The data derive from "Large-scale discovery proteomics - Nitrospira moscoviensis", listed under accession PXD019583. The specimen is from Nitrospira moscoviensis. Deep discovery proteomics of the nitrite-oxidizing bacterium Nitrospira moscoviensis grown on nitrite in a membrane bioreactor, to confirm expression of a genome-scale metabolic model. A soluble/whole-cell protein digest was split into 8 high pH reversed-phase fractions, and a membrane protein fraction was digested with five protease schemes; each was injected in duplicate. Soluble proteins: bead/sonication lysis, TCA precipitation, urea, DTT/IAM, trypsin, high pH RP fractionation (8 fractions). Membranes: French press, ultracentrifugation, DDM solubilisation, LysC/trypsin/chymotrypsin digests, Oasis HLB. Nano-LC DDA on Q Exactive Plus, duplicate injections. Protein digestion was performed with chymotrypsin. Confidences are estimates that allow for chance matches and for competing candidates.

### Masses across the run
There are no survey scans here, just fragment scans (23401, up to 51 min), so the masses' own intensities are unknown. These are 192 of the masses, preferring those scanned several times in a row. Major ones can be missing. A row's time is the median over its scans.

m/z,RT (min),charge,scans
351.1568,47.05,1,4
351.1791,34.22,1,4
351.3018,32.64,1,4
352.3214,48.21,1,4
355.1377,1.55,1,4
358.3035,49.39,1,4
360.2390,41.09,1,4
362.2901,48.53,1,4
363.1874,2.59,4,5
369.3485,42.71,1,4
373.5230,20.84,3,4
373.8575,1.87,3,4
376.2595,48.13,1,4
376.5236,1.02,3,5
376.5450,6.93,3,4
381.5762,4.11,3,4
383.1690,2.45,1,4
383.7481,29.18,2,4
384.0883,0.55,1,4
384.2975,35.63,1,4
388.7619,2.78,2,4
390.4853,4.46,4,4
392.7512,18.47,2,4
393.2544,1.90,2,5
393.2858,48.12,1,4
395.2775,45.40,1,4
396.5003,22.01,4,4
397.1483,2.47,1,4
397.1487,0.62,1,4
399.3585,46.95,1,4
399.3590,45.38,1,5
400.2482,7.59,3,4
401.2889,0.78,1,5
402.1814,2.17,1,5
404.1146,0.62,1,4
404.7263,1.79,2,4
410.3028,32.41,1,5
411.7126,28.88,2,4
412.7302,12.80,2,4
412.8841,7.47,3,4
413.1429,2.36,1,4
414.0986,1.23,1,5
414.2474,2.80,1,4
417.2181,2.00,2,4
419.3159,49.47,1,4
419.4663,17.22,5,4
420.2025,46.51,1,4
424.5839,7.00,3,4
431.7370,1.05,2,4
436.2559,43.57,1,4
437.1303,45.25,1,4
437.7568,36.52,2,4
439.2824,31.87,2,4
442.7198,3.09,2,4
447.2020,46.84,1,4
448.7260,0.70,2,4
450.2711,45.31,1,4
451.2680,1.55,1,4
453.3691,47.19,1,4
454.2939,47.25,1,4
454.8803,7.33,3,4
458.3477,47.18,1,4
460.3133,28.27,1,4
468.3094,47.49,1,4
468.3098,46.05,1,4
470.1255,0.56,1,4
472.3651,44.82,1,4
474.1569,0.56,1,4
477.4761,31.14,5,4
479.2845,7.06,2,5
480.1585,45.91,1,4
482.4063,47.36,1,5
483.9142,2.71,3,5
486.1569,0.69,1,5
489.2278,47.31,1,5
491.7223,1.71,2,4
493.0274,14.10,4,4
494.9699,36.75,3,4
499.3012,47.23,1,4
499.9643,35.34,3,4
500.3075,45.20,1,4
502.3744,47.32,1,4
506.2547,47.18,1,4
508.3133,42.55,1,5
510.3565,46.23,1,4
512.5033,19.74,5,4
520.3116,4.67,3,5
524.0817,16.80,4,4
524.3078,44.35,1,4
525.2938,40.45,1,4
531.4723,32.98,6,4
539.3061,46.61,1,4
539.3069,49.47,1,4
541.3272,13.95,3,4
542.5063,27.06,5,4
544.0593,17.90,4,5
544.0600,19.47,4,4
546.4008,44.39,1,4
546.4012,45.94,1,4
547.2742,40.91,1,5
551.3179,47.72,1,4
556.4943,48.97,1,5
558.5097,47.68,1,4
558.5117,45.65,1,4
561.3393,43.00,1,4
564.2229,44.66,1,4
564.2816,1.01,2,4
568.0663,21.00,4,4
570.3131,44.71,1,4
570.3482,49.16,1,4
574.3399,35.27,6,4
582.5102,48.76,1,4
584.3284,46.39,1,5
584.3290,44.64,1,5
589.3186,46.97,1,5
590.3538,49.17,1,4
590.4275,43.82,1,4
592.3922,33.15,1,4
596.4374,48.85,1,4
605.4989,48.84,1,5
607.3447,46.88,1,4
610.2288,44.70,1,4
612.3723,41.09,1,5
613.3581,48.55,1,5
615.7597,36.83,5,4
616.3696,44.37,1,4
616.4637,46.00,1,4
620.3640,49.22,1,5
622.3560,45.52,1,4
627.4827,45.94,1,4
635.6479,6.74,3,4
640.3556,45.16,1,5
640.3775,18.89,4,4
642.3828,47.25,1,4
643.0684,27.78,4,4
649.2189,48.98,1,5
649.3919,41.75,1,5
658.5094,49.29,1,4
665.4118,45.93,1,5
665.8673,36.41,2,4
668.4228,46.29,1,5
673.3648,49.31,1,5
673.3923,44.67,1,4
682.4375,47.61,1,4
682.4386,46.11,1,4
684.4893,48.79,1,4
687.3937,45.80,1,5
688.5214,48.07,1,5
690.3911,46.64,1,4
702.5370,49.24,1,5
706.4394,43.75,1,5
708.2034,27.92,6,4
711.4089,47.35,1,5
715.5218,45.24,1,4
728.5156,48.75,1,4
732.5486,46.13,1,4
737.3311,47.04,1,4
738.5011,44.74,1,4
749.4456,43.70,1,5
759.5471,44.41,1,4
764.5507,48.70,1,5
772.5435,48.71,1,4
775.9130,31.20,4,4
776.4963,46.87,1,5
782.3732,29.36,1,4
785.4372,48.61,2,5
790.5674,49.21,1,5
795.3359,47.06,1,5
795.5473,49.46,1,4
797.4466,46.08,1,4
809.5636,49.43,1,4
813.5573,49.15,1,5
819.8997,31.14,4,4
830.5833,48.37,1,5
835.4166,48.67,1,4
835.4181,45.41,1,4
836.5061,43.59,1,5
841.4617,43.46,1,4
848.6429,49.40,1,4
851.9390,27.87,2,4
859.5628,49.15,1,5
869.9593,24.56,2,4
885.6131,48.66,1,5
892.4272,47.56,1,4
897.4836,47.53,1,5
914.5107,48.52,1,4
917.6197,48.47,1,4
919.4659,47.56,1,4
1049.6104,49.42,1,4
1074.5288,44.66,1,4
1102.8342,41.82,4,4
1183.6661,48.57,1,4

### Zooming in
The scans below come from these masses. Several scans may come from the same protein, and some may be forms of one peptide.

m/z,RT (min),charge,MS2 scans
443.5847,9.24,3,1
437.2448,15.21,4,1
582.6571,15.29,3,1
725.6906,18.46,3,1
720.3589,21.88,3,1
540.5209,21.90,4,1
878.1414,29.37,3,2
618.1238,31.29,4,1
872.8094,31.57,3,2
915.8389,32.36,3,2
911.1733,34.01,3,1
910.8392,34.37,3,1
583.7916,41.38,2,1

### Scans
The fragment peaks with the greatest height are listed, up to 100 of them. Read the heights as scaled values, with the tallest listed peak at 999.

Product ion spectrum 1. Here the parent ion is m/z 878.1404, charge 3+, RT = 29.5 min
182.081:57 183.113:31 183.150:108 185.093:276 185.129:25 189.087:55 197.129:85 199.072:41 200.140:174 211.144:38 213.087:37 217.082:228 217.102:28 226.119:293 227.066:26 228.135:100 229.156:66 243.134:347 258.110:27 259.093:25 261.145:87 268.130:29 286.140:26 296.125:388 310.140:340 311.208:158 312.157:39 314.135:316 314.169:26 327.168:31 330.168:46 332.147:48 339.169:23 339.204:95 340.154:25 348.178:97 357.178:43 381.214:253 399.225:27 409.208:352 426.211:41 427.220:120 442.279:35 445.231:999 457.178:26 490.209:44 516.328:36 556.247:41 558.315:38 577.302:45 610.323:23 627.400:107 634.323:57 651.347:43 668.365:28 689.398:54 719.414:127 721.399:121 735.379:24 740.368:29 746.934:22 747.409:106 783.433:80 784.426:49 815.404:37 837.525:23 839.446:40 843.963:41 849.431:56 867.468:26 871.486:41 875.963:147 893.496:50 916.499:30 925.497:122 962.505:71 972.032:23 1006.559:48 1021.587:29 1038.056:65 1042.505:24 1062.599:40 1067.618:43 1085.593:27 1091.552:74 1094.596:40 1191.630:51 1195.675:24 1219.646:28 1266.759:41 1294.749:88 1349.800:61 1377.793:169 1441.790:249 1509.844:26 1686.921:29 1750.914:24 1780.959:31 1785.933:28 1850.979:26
Marked peaks:
185.13	b2
226.12	internal PAG
243.13	y2-18
261.15	y2
296.13	internal PSE-18
310.14	internal PPD
312.16	internal PDV
314.14	internal PSE
330.17	y3-18
339.17	internal EQV-18
339.20	internal PAGL
348.18	y3
357.18	internal EQV
409.21	internal PPDV
427.22	y4-18
442.28	b4
445.23	y4
457.18	internal M(ox)PPD
558.32	y5
577.30	internal PPDVPA
627.40	b6
668.37	y7-18
721.40	b13(2+)
783.43	y8
837.53	b8
875.96	b16(2+)
916.50	b17-18(2+)
925.50	b17(2+)
1038.06	b20(2+)
1067.62	b10
1085.59	b21-18(2+)
1094.60	b21(2+)
1191.63	y12
1195.68	b11
1266.76	a12
1294.75	b12
1377.79	b13-64
1441.79	b13
1686.92	b16-64
1750.91	b16
Top candidate: AITRGKPLTEQVM(ox)PPDVPAGLPSEL
Assignment confidence: 0.99

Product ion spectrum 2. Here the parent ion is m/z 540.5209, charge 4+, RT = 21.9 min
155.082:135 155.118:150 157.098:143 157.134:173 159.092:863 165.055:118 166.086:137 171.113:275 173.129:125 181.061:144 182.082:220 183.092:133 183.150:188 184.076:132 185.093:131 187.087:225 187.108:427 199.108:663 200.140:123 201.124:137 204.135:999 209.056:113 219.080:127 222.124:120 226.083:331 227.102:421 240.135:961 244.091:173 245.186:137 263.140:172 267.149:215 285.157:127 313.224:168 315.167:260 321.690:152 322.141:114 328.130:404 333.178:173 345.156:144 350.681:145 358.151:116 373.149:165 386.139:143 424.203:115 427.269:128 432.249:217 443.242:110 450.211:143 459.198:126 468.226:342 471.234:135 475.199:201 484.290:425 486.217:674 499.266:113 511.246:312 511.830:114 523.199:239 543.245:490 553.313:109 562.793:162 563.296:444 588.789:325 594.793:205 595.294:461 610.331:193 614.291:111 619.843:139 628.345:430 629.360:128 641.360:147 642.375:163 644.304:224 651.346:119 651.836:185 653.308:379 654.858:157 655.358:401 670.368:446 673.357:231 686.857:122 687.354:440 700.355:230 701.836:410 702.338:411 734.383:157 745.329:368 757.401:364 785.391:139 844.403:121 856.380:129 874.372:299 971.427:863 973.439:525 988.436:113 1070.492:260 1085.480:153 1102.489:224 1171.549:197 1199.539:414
Marked peaks:
159.09	imm. W
187.11	y2-17
200.14	b2
204.14	y2
285.16	internal LGGG
313.22	b3
315.17	y3-18
333.18	y3
358.15	internal GGGW
427.27	b5
432.25	y4
468.23	y12(3+)
484.29	b6
499.27	internal DRVQ
588.79	y10(2+)
642.38	a7
644.30	y11-18(2+)
653.31	y11(2+)
670.37	b7
701.84	y12(2+)
702.34	y12(2+) isotope
757.40	b8
Top candidate: KALGGGWSPEMDRVQDVEKG
Assignment confidence: 0.99

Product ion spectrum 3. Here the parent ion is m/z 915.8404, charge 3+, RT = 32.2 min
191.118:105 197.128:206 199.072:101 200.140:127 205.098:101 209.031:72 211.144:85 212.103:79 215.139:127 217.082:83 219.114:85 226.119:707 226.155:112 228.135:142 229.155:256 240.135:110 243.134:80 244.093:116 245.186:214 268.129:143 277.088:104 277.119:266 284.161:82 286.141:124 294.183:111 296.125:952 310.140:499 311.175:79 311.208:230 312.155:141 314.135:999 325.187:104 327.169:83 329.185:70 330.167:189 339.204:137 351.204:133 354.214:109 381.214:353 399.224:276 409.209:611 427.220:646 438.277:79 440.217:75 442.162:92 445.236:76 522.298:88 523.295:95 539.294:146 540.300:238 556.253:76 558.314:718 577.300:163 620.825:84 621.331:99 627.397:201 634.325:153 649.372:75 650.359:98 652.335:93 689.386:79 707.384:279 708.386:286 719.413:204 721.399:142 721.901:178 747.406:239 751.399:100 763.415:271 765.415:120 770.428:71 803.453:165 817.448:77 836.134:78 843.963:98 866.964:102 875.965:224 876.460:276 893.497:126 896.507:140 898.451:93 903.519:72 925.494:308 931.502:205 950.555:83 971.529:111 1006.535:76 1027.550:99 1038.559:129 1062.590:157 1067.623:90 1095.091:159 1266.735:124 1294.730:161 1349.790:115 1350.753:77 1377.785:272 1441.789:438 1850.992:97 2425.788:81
Against scan 1, the neutral mass is about 113.10 Da heavier. The peaks in common include scan 1's b6, b10, b12, b13, b13(2+), b16(2+) and b17(2+).
Marked peaks:
245.19	y2
354.21	b7-17(2+)
540.30	y5-18
558.31	y5
627.40	b6
721.40	b13(2+)
721.90	b13(2+) isotope
866.96	b16-18(2+)
875.97	b16(2+)
876.46	b16(2+) isotope
896.51	y9
925.49	b17(2+)
1067.62	b10
1294.73	b12
1377.79	b13-64
1441.79	b13
Top candidate: AITRGKPLTEQVM(ox)PPDVPAGLPSELL
Assignment confidence: 0.90

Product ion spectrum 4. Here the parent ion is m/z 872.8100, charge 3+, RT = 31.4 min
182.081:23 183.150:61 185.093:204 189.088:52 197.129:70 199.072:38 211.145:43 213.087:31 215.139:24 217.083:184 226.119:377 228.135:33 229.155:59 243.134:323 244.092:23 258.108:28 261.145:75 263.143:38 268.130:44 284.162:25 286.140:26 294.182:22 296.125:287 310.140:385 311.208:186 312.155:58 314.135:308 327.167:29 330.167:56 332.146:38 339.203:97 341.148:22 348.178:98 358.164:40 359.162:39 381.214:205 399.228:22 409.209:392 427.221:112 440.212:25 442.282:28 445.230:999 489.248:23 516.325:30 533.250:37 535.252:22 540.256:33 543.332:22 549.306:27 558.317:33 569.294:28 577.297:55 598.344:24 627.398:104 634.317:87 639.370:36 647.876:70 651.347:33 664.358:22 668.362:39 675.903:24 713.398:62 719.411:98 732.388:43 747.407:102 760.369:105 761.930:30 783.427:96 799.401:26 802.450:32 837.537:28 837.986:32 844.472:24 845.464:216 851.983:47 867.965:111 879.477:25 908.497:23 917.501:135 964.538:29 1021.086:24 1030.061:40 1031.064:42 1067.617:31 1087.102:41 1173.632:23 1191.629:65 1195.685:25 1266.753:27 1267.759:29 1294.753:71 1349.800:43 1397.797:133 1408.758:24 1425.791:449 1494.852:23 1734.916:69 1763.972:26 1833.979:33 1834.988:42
Against scan 1, the neutral mass is about 15.99 Da lighter. The peaks in common include that scan's b11, b12, y2, y3, y4, y5, y8 and y12. Moved by the same mass, divided by the ion's charge: scan 1's b13 to 1425.79, b13(2+) to 713.40, b16 to 1734.92, b16(2+) to 867.97, b17(2+) to 917.50.
Marked peaks:
226.12	internal PAG
243.13	y2-18
261.15	y2
296.13	internal PSE-18
310.14	internal PPD
312.16	internal PDV
314.14	internal PSE
330.17	y3-18
339.20	internal PAGL
348.18	y3
409.21	internal PPDV
427.22	y4-18
442.28	b4
445.23	y4
558.32	y5
569.29	internal PLTEQ
577.30	internal PPDVPA
598.34	b11(2+)
627.40	b6
639.37	b12-17(2+)
647.88	b12(2+)
668.36	y7-18
713.40	b13(2+)
761.93	b14(2+)
783.43	y8
837.54	b8
867.97	b16(2+)
908.50	b17-18(2+)
917.50	b17(2+)
1030.06	b20(2+)
1067.62	b10
1173.63	y12-18
1191.63	y12
1195.69	b11
1266.75	a12
1267.76	a12 isotope
1294.75	b12
1397.80	a13
1408.76	b13-17
1425.79	b13
1734.92	b16
1833.98	b17
1834.99	b17 isotope
Top candidate: AITRGKPLTEQVMPPDVPAGLPSEL
Assignment confidence: 0.99

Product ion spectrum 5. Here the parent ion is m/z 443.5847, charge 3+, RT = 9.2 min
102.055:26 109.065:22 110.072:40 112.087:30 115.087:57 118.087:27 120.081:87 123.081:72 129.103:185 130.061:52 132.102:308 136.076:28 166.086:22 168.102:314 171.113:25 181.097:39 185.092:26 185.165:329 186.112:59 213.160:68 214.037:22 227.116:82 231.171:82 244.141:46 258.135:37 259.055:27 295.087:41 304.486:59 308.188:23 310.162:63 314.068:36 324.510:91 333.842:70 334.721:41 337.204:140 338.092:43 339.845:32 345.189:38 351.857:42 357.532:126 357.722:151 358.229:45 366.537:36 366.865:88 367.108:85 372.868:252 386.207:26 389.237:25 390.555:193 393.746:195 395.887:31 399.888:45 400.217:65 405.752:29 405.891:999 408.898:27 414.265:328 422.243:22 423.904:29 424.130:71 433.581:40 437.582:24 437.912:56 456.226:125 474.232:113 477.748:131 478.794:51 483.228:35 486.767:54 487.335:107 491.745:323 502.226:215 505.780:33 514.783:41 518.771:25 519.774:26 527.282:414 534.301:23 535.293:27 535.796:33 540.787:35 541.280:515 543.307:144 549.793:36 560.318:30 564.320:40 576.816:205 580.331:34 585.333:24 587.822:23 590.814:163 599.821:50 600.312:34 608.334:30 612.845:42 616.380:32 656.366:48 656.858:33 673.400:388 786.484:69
Marked peaks:
102.06	imm. E
112.09	imm. R-17
132.10	y1
213.16	y2-18
227.12	b2-17
231.17	y2
244.14	b2
345.19	a3
405.75	y7-17(2+)
414.27	y7(2+)
437.58	precursor-18(3+)
437.91	precursor-17(3+)
456.23	b7-17(2+)
474.23	a4
491.75	b8-17(2+)
502.23	b4
534.30	y9-18(2+)
540.79	b9-18(2+)
541.28	b9-17(2+)
543.31	y9(2+)
549.79	b9(2+)
590.81	b10-17(2+)
612.85	y10-17(2+)
Top candidate: SREENRRAVVL
Assignment confidence: 0.80

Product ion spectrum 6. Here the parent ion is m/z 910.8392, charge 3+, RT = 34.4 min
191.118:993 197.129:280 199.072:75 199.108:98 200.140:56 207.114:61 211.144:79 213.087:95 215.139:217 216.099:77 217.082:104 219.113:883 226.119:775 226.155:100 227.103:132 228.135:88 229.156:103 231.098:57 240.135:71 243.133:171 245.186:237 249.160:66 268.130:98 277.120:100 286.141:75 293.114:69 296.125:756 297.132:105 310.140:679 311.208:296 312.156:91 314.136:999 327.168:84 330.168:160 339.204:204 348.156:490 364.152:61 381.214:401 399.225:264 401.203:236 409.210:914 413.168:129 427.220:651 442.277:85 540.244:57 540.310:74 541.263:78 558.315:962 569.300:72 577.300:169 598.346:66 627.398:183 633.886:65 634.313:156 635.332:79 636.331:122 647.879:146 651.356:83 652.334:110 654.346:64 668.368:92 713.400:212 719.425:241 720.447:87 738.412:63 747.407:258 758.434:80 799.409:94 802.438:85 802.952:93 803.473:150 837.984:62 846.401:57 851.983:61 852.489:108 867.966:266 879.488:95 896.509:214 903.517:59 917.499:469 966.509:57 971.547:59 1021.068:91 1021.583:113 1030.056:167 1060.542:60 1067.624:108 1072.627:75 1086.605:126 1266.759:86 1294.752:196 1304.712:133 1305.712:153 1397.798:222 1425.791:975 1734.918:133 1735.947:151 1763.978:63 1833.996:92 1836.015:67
Marked peaks:
226.12	internal PAG
245.19	y2
296.13	internal PSE-18
310.14	internal PPD
312.16	internal PDV
314.14	internal PSE
330.17	internal SEL
339.20	internal PAGL
409.21	internal PPDV
427.22	internal LPSE
442.28	b4
540.31	y5-18
558.32	y5
577.30	internal PPDVPA
598.35	b11(2+)
627.40	b6
647.88	b12(2+)
713.40	b13(2+)
867.97	b16(2+)
896.51	y9
917.50	b17(2+)
1030.06	b20(2+)
1067.62	b10
1086.61	b21(2+)
1266.76	a12
1294.75	b12
1304.71	y13
1305.71	y13 isotope
1397.80	a13
1425.79	b13
1734.92	b16
1834.00	b17
Top candidate: AITRGKPLTEQVMPPDVPAGLPSELL with an M+1 precursor
Assignment confidence: 0.90

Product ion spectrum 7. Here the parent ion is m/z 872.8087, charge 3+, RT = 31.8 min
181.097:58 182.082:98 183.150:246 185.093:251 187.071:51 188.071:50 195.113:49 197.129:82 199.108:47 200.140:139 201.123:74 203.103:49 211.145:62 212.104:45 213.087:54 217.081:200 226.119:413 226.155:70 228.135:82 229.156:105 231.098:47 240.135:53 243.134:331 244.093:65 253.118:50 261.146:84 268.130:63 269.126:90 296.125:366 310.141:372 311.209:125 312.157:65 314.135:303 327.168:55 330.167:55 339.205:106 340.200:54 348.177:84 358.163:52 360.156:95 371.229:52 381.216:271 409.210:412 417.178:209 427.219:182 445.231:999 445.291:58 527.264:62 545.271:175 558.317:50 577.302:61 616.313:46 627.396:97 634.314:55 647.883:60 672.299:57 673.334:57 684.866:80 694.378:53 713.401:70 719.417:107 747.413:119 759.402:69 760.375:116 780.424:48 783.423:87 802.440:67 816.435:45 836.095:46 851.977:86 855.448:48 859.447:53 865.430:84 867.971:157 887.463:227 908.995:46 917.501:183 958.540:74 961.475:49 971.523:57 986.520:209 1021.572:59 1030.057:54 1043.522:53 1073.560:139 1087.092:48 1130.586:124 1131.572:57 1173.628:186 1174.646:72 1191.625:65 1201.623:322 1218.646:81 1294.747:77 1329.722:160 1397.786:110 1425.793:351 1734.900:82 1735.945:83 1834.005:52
Same precursor as scan 4 and at about the same time. The peaks in common include scan 4's b17(2+), b20(2+), y2, y3, y4, y5, y8 and y12.
Marked peaks:
226.12	internal PAG
243.13	y2-18
261.15	y2
296.13	internal PSE-18
310.14	internal PPD
312.16	internal PDV
314.14	internal PSE
330.17	y3-18
339.21	internal PAGL
348.18	y3
409.21	internal PPDV
427.22	y4-18
445.23	y4
558.32	y5
577.30	internal PPDVPA
627.40	b6
647.88	b12(2+)
713.40	b13(2+)
783.42	y8
859.45	b16-17(2+)
867.97	b16(2+)
909.00	b17-17(2+)
917.50	b17(2+)
1030.06	b20(2+)
1173.63	y12-18
1191.63	y12
1294.75	b12
1425.79	b13
1834.01	b17
Top candidate: AITRGKPLTEQVMPPDVPAGLPSEL
Assignment confidence: 0.90

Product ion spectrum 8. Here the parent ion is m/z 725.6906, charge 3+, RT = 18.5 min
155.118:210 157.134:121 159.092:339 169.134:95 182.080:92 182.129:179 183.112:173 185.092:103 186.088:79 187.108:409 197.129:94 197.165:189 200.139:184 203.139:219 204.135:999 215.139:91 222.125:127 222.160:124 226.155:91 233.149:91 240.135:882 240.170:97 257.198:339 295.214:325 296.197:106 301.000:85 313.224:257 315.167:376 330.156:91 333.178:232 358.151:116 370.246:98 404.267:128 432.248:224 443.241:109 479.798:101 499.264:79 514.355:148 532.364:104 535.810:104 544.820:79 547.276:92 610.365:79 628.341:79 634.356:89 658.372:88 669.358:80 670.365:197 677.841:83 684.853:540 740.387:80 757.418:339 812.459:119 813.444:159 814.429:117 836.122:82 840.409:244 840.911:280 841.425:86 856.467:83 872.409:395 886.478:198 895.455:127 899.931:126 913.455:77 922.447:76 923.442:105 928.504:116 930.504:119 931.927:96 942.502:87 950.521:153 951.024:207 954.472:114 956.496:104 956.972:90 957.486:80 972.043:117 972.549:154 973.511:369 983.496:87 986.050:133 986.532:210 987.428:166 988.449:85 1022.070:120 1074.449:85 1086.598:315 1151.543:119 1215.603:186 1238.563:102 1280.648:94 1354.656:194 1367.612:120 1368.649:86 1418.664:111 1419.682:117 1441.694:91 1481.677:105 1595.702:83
Relative to scan 2, this peptide measures about 16.00 Da heavier. Recurring here: that scan's b2, b3, b7, y2, y3 and y4.
Marked peaks:
159.09	imm. W
182.13	b2-18
183.11	b2-17
187.11	y2-17
200.14	b2
204.14	y2
295.21	b3-18
296.20	b3-17
313.22	b3
315.17	y3-18
333.18	y3
358.15	internal GGGW
370.25	b4
432.25	y4
499.26	internal DRVQ
547.28	y5
670.37	b7
872.41	b16(2+)
930.50	y8
931.93	y17(2+)
983.50	b10
1354.66	y12-64
1418.66	y12
1441.69	y13-64
Top candidate: KALGGGWSPEM(ox)DRVQDVEKG
Assignment confidence: 0.99
Likely interfering peptide: KKKFPSNKELSEARAANAAL (3+, m/z 725.08): y2 203.14, b2 257.20, b4 532.36, y9 886.48, y10 973.51, y11 1086.60

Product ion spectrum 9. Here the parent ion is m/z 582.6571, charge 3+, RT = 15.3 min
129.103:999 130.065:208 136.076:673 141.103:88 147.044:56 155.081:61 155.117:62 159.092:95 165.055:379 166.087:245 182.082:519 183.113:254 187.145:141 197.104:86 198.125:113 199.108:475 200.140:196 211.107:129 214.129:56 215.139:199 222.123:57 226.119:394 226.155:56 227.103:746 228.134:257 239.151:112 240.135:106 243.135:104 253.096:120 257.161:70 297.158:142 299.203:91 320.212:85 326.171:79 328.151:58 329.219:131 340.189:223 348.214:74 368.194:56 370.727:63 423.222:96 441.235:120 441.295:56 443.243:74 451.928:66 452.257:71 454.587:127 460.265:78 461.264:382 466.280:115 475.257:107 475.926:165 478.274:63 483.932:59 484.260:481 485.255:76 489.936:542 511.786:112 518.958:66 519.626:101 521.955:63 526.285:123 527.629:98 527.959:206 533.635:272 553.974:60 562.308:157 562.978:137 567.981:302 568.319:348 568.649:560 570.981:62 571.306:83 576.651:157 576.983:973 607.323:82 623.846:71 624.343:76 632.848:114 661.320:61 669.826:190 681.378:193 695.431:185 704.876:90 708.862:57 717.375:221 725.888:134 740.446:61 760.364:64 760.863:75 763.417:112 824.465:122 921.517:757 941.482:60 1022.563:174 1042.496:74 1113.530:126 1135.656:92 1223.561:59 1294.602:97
Marked peaks:
166.09	y1
197.10	b2-17
214.13	b2
320.21	b5(2+)
466.28	b4-17
576.65	precursor-18(3+)
576.98	precursor-17(3+)
632.85	b11-17(2+)
725.89	b13-17(2+)
763.42	y7
Top candidate: GRIRRTNEAARADLF
Assignment confidence: 0.80

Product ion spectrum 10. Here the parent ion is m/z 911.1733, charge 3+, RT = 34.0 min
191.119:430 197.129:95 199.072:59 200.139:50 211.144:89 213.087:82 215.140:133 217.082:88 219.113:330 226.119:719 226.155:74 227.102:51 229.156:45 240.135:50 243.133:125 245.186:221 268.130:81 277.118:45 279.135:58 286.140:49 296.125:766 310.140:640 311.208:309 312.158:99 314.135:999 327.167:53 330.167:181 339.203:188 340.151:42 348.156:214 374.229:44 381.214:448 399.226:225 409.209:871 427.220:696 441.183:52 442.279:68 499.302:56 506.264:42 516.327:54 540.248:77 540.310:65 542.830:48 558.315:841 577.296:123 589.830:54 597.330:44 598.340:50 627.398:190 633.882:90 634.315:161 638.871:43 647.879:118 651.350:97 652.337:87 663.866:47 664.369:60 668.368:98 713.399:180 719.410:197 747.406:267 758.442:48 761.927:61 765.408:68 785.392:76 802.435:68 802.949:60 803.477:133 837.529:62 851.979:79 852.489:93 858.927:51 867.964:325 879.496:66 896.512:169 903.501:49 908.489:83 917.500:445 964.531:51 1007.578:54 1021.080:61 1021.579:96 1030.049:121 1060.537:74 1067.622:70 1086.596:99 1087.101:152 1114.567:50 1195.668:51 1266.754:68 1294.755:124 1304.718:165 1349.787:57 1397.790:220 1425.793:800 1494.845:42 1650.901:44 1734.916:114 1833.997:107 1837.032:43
Marked peaks:
226.12	internal PAG
245.19	y2
296.13	internal PSE-18
310.14	internal PPD
312.16	internal PDV
314.14	internal PSE
330.17	internal SEL
339.20	internal PAGL
374.23	y3
409.21	internal PPDV
427.22	internal LPSE
441.18	internal MPPD
442.28	b4
499.30	b5
506.26	internal PPDVP
540.31	y5-18
558.32	y5
577.30	internal PPDVPA
589.83	b11-17(2+)
598.34	b11(2+)
627.40	b6
638.87	b12-18(2+)
647.88	b12(2+)
713.40	b13(2+)
761.93	b14(2+)
837.53	b8
867.96	b16(2+)
896.51	y9
908.49	b17-18(2+)
917.50	b17(2+)
1030.05	b20(2+)
1067.62	b10
1086.60	b21(2+)
1087.10	b21(2+) isotope
1195.67	b11
1266.75	a12
1294.76	b12
1304.72	y13
1397.79	a13
1425.79	b13
1734.92	b16
1834.00	b17
Top candidate: AITRGKPLTEQVMPPDVPAGLPSELL with an M+2 precursor
Assignment confidence: 0.99

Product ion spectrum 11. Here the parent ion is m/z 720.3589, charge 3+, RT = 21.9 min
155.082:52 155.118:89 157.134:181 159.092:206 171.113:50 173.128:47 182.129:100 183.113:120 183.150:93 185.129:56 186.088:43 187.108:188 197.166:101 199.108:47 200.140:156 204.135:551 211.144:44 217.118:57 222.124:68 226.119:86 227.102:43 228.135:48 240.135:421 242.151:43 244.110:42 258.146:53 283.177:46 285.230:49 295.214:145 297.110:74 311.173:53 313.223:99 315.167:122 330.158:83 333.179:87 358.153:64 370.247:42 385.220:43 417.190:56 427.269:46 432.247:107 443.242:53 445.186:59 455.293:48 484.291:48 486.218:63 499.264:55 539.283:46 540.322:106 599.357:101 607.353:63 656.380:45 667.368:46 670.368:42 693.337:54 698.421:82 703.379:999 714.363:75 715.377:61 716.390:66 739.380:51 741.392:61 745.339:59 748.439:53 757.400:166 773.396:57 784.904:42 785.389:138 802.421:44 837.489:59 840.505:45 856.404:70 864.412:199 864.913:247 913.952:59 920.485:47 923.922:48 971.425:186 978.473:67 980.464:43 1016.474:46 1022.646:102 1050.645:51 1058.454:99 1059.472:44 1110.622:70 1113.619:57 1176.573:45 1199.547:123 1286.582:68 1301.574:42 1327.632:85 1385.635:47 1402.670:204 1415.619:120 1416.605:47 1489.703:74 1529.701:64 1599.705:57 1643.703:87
The same neutral mass as scan 2, in a different charge state and at about the same time. Recurring here: that scan's b3, b5, b6, b7, b8, y2, y3 and y4.
Marked peaks:
159.09	imm. W
182.13	b2-18
183.11	b2-17
187.11	y2-17
200.14	b2
204.14	y2
228.14	internal LGG
242.15	internal ALG
285.23	a3
295.21	b3-18
313.22	b3
315.17	y3-18
333.18	y3
358.15	internal GGGW
370.25	b4
427.27	b5
432.25	y4
484.29	b6
499.26	internal DRVQ
670.37	b7
693.34	b13(2+)
714.36	precursor-18(3+)
739.38	b8-18
757.40	b8
864.41	b16(2+)
864.91	b16(2+) isotope
913.95	b17(2+)
923.92	y17(2+)
978.47	b18(2+)
980.46	y18(2+)
1176.57	y10
1385.64	y12-17
1402.67	y12
1489.70	y13
Top candidate: KALGGGWSPEMDRVQDVEKG
Assignment confidence: 0.99

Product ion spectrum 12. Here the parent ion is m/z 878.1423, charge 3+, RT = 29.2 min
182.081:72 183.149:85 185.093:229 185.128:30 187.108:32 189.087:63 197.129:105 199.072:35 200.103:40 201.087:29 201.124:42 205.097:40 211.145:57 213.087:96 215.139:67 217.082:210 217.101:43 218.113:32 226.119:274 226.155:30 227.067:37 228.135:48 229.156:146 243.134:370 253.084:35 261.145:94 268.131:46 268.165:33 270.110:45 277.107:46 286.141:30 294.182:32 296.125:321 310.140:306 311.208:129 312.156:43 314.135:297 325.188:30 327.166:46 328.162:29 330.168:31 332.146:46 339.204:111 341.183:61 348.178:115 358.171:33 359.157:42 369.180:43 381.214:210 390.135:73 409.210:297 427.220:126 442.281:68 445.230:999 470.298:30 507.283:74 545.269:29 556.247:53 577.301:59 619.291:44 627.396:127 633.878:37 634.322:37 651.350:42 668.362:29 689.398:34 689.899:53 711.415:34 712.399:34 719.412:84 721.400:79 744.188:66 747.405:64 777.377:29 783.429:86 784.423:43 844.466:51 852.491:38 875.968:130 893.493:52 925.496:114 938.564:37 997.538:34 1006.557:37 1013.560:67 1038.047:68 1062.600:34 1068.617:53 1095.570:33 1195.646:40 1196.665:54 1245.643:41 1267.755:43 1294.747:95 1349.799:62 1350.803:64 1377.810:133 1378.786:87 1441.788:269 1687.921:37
Same precursor as scan 1 and at about the same time. Recurring here: that scan's b13(2+), b16(2+), b17(2+), b20(2+), y2, y3, y4 and y8.
Marked peaks:
185.13	b2
226.12	internal PAG
243.13	y2-18
261.15	y2
268.17	b3-18
296.13	internal PSE-18
310.14	internal PPD
312.16	internal PDV
314.14	internal PSE
325.19	internal VPAG
330.17	y3-18
339.20	internal PAGL
348.18	y3
359.16	internal TEQ
409.21	internal PPDV
427.22	y4-18
442.28	b4
445.23	y4
577.30	internal PPDVPA
627.40	b6
668.36	y7-18
712.40	b13-18(2+)
721.40	b13(2+)
783.43	y8
875.97	b16(2+)
925.50	b17(2+)
938.56	b9
997.54	y10
1038.05	b20(2+)
1294.75	b12
1441.79	b13
Top candidate: AITRGKPLTEQVM(ox)PPDVPAGLPSEL
Assignment confidence: 0.99

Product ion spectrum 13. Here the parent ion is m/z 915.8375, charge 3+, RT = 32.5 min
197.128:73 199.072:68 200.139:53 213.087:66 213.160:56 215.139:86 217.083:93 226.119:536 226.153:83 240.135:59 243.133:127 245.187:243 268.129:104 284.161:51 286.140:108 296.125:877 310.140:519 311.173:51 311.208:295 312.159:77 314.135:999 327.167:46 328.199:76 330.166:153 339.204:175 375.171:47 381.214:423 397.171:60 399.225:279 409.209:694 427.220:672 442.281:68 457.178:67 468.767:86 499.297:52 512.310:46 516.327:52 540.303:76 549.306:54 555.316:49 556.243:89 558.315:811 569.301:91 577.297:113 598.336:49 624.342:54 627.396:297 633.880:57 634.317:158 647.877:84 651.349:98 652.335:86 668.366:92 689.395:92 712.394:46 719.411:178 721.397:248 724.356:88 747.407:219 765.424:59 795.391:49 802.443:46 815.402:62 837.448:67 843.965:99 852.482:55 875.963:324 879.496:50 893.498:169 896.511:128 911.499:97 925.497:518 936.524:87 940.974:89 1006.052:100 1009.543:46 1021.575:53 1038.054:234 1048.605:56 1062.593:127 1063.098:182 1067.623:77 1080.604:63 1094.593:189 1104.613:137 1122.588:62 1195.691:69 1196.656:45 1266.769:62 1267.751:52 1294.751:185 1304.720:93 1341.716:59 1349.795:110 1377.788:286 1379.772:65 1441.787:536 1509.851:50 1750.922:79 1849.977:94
The same precursor as scan 3 and at about the same time. Shared peaks include that scan's b12, b13, b13(2+), b16(2+), b17(2+), y2, y5 and y9.
Marked peaks:
226.12	internal PAG
245.19	y2
296.13	internal PSE-18
310.14	internal PPD
312.16	internal PDV
314.14	internal PSE
330.17	internal SEL
339.20	internal PAGL
375.17	internal QVM(ox)
409.21	internal PPDV
427.22	internal LPSE
442.28	b4
457.18	internal M(ox)PPD
499.30	b5
540.30	y5-18
558.32	y5
577.30	internal PPDVPA
627.40	b6
647.88	b12(2+)
668.37	internal PLTEQV
712.39	b13-18(2+)
721.40	b13(2+)
875.96	b16(2+)
896.51	y9
925.50	b17(2+)
1009.54	b19(2+)
1038.05	b20(2+)
1067.62	b10
1094.59	b21(2+)
1195.69	b11
1294.75	b12
1304.72	y13
1377.79	b13-64
1441.79	b13
1750.92	b16
1849.98	b17
Top candidate: AITRGKPLTEQVM(ox)PPDVPAGLPSELL
Assignment confidence: 0.99

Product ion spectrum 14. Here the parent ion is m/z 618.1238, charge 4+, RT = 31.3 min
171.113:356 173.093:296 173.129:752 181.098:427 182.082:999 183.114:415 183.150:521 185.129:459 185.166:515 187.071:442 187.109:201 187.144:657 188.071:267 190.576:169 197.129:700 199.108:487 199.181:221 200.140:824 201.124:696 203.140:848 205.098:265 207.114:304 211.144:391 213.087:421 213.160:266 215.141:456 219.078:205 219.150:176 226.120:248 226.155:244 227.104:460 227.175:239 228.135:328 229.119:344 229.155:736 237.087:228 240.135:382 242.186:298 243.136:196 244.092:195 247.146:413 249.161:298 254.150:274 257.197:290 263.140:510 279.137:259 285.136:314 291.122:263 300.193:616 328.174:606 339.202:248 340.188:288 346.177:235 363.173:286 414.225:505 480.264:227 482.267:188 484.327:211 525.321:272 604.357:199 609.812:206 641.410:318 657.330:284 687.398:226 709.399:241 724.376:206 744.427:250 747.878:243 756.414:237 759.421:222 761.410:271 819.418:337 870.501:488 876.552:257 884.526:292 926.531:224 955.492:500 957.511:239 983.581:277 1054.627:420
Marked peaks:
185.13	y2-18
203.14	y2
257.20	b2
484.33	b4
641.41	b12(2+)
884.53	b8
983.58	b9
1054.63	b10
Top candidate: KKNITIADVAKVVGKNPTFVAAAL with an M+1 precursor
Assignment confidence: 0.90

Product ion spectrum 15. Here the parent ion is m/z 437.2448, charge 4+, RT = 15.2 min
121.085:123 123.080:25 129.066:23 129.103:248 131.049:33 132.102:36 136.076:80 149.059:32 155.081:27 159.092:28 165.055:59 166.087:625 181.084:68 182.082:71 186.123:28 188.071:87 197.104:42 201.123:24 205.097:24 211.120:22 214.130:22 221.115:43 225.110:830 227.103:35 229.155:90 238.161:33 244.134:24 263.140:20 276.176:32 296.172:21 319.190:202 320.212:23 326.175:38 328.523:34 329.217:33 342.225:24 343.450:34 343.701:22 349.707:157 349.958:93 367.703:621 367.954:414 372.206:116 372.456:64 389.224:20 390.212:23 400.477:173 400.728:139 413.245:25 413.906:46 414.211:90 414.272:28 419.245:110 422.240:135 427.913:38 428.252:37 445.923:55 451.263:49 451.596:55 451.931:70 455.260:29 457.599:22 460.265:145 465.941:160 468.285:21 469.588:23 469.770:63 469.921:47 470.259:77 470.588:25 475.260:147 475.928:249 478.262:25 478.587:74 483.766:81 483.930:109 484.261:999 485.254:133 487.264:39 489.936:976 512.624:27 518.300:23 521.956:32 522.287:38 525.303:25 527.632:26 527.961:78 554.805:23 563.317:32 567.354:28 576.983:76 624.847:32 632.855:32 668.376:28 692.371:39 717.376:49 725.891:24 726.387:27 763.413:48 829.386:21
Marked peaks:
166.09	y1
197.10	b2-17
214.13	b2
320.21	b5(2+)
328.52	b8(3+)
414.21	internal ARAD
419.25	b7-17(2+)
427.91	b11(3+)
451.60	b12(3+)
451.93	b12(3+) isotope
483.77	b8-17(2+)
489.94	b13(3+)
527.63	b14(3+)
554.81	b10-17(2+)
563.32	b10(2+)
632.86	b11-17(2+)
668.38	b12-17(2+)
692.37	y6
725.89	b13-17(2+)
726.39	b13-17(2+) isotope
763.41	y7
Top candidate: GRIRRTNEAARADLF
Assignment confidence: 0.99

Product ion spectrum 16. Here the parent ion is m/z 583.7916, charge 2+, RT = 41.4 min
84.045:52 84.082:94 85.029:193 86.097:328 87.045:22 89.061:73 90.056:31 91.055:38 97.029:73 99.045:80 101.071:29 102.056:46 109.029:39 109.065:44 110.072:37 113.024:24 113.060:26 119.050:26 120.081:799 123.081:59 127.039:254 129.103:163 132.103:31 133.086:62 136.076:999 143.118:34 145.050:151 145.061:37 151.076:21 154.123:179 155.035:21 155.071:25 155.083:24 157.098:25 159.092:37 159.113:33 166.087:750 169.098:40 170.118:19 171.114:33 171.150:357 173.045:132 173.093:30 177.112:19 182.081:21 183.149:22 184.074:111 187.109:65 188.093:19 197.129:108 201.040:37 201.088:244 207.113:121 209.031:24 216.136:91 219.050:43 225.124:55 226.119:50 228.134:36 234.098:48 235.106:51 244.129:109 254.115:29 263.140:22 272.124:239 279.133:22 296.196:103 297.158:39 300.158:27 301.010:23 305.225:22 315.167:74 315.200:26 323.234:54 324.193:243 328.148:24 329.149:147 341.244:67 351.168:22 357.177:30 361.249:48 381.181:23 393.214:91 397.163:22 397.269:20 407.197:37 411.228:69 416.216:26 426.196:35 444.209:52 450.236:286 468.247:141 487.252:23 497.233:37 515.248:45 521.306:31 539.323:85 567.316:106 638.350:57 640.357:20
Marked peaks:
84.05	a1
86.10	imm. L/I
101.07	imm. Q
102.06	imm. E
120.08	imm. F
129.10	internal GV-28
136.08	imm. Y
143.12	internal VA-28
145.06	internal SG
157.10	internal GV
159.11	internal VS-28
166.09	y1
169.10	internal VS-18
171.11	internal VA
173.09	internal AE-28
187.11	internal VS
197.13	a2
201.09	internal AE
207.11	b2-18
225.12	b2
226.12	internal VSG-18
228.13	internal GVA
235.11	internal AY
244.13	internal VSG
254.12	internal AEA-18
272.12	internal AEA
296.20	a3
300.16	internal VAE
315.17	internal SGVA
324.19	b3
329.15	y2
357.18	internal GVAE
393.21	b4-18
411.23	b4
450.24	b5-18
468.25	b5
539.32	a6
567.32	b6
638.35	b7
Top candidate: (pyro)-QLVSGVAEAYF
Assignment confidence: 0.98

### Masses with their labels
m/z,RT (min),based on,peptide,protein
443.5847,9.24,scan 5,SREENRRAVVL (uncertain),"ttgC, if the peptide is right"
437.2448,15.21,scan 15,GRIRRTNEAARADLF,ttgC
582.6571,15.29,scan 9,GRIRRTNEAARADLF (uncertain),"ttgC, if the peptide is right"
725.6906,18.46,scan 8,KALGGGWSPEM(ox)DRVQDVEKG,ttgC
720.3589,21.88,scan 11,KALGGGWSPEMDRVQDVEKG,ttgC
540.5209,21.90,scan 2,KALGGGWSPEMDRVQDVEKG,ttgC
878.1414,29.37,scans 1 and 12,AITRGKPLTEQVM(ox)PPDVPAGLPSEL,ttgC
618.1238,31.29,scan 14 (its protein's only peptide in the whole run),KKNITIADVAKVVGKNPTFVAAAL with an M+1 precursor,cynS (rests on one peptide)
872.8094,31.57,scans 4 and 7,AITRGKPLTEQVMPPDVPAGLPSEL,ttgC
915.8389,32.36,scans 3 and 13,AITRGKPLTEQVM(ox)PPDVPAGLPSELL,ttgC
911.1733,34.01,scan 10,AITRGKPLTEQVMPPDVPAGLPSELL with an M+2 precursor,ttgC
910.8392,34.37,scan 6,AITRGKPLTEQVMPPDVPAGLPSELL with an M+1 precursor,ttgC
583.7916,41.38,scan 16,(pyro)-QLVSGVAEAYF,ttgC

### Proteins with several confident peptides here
- Scans 1, 2, 3, 4, 6, 7, 8, 10, 11, 12, 13, 15 and 16: 5 peptides of RND efflux system, outer membrane factor lipoprotein (ttgC, A0A0K2G6B8). These scans cover residues 145-159, 171-181, 259-284 and 459-478 of its 478 residues. Scans 5 and 9 may belong here too.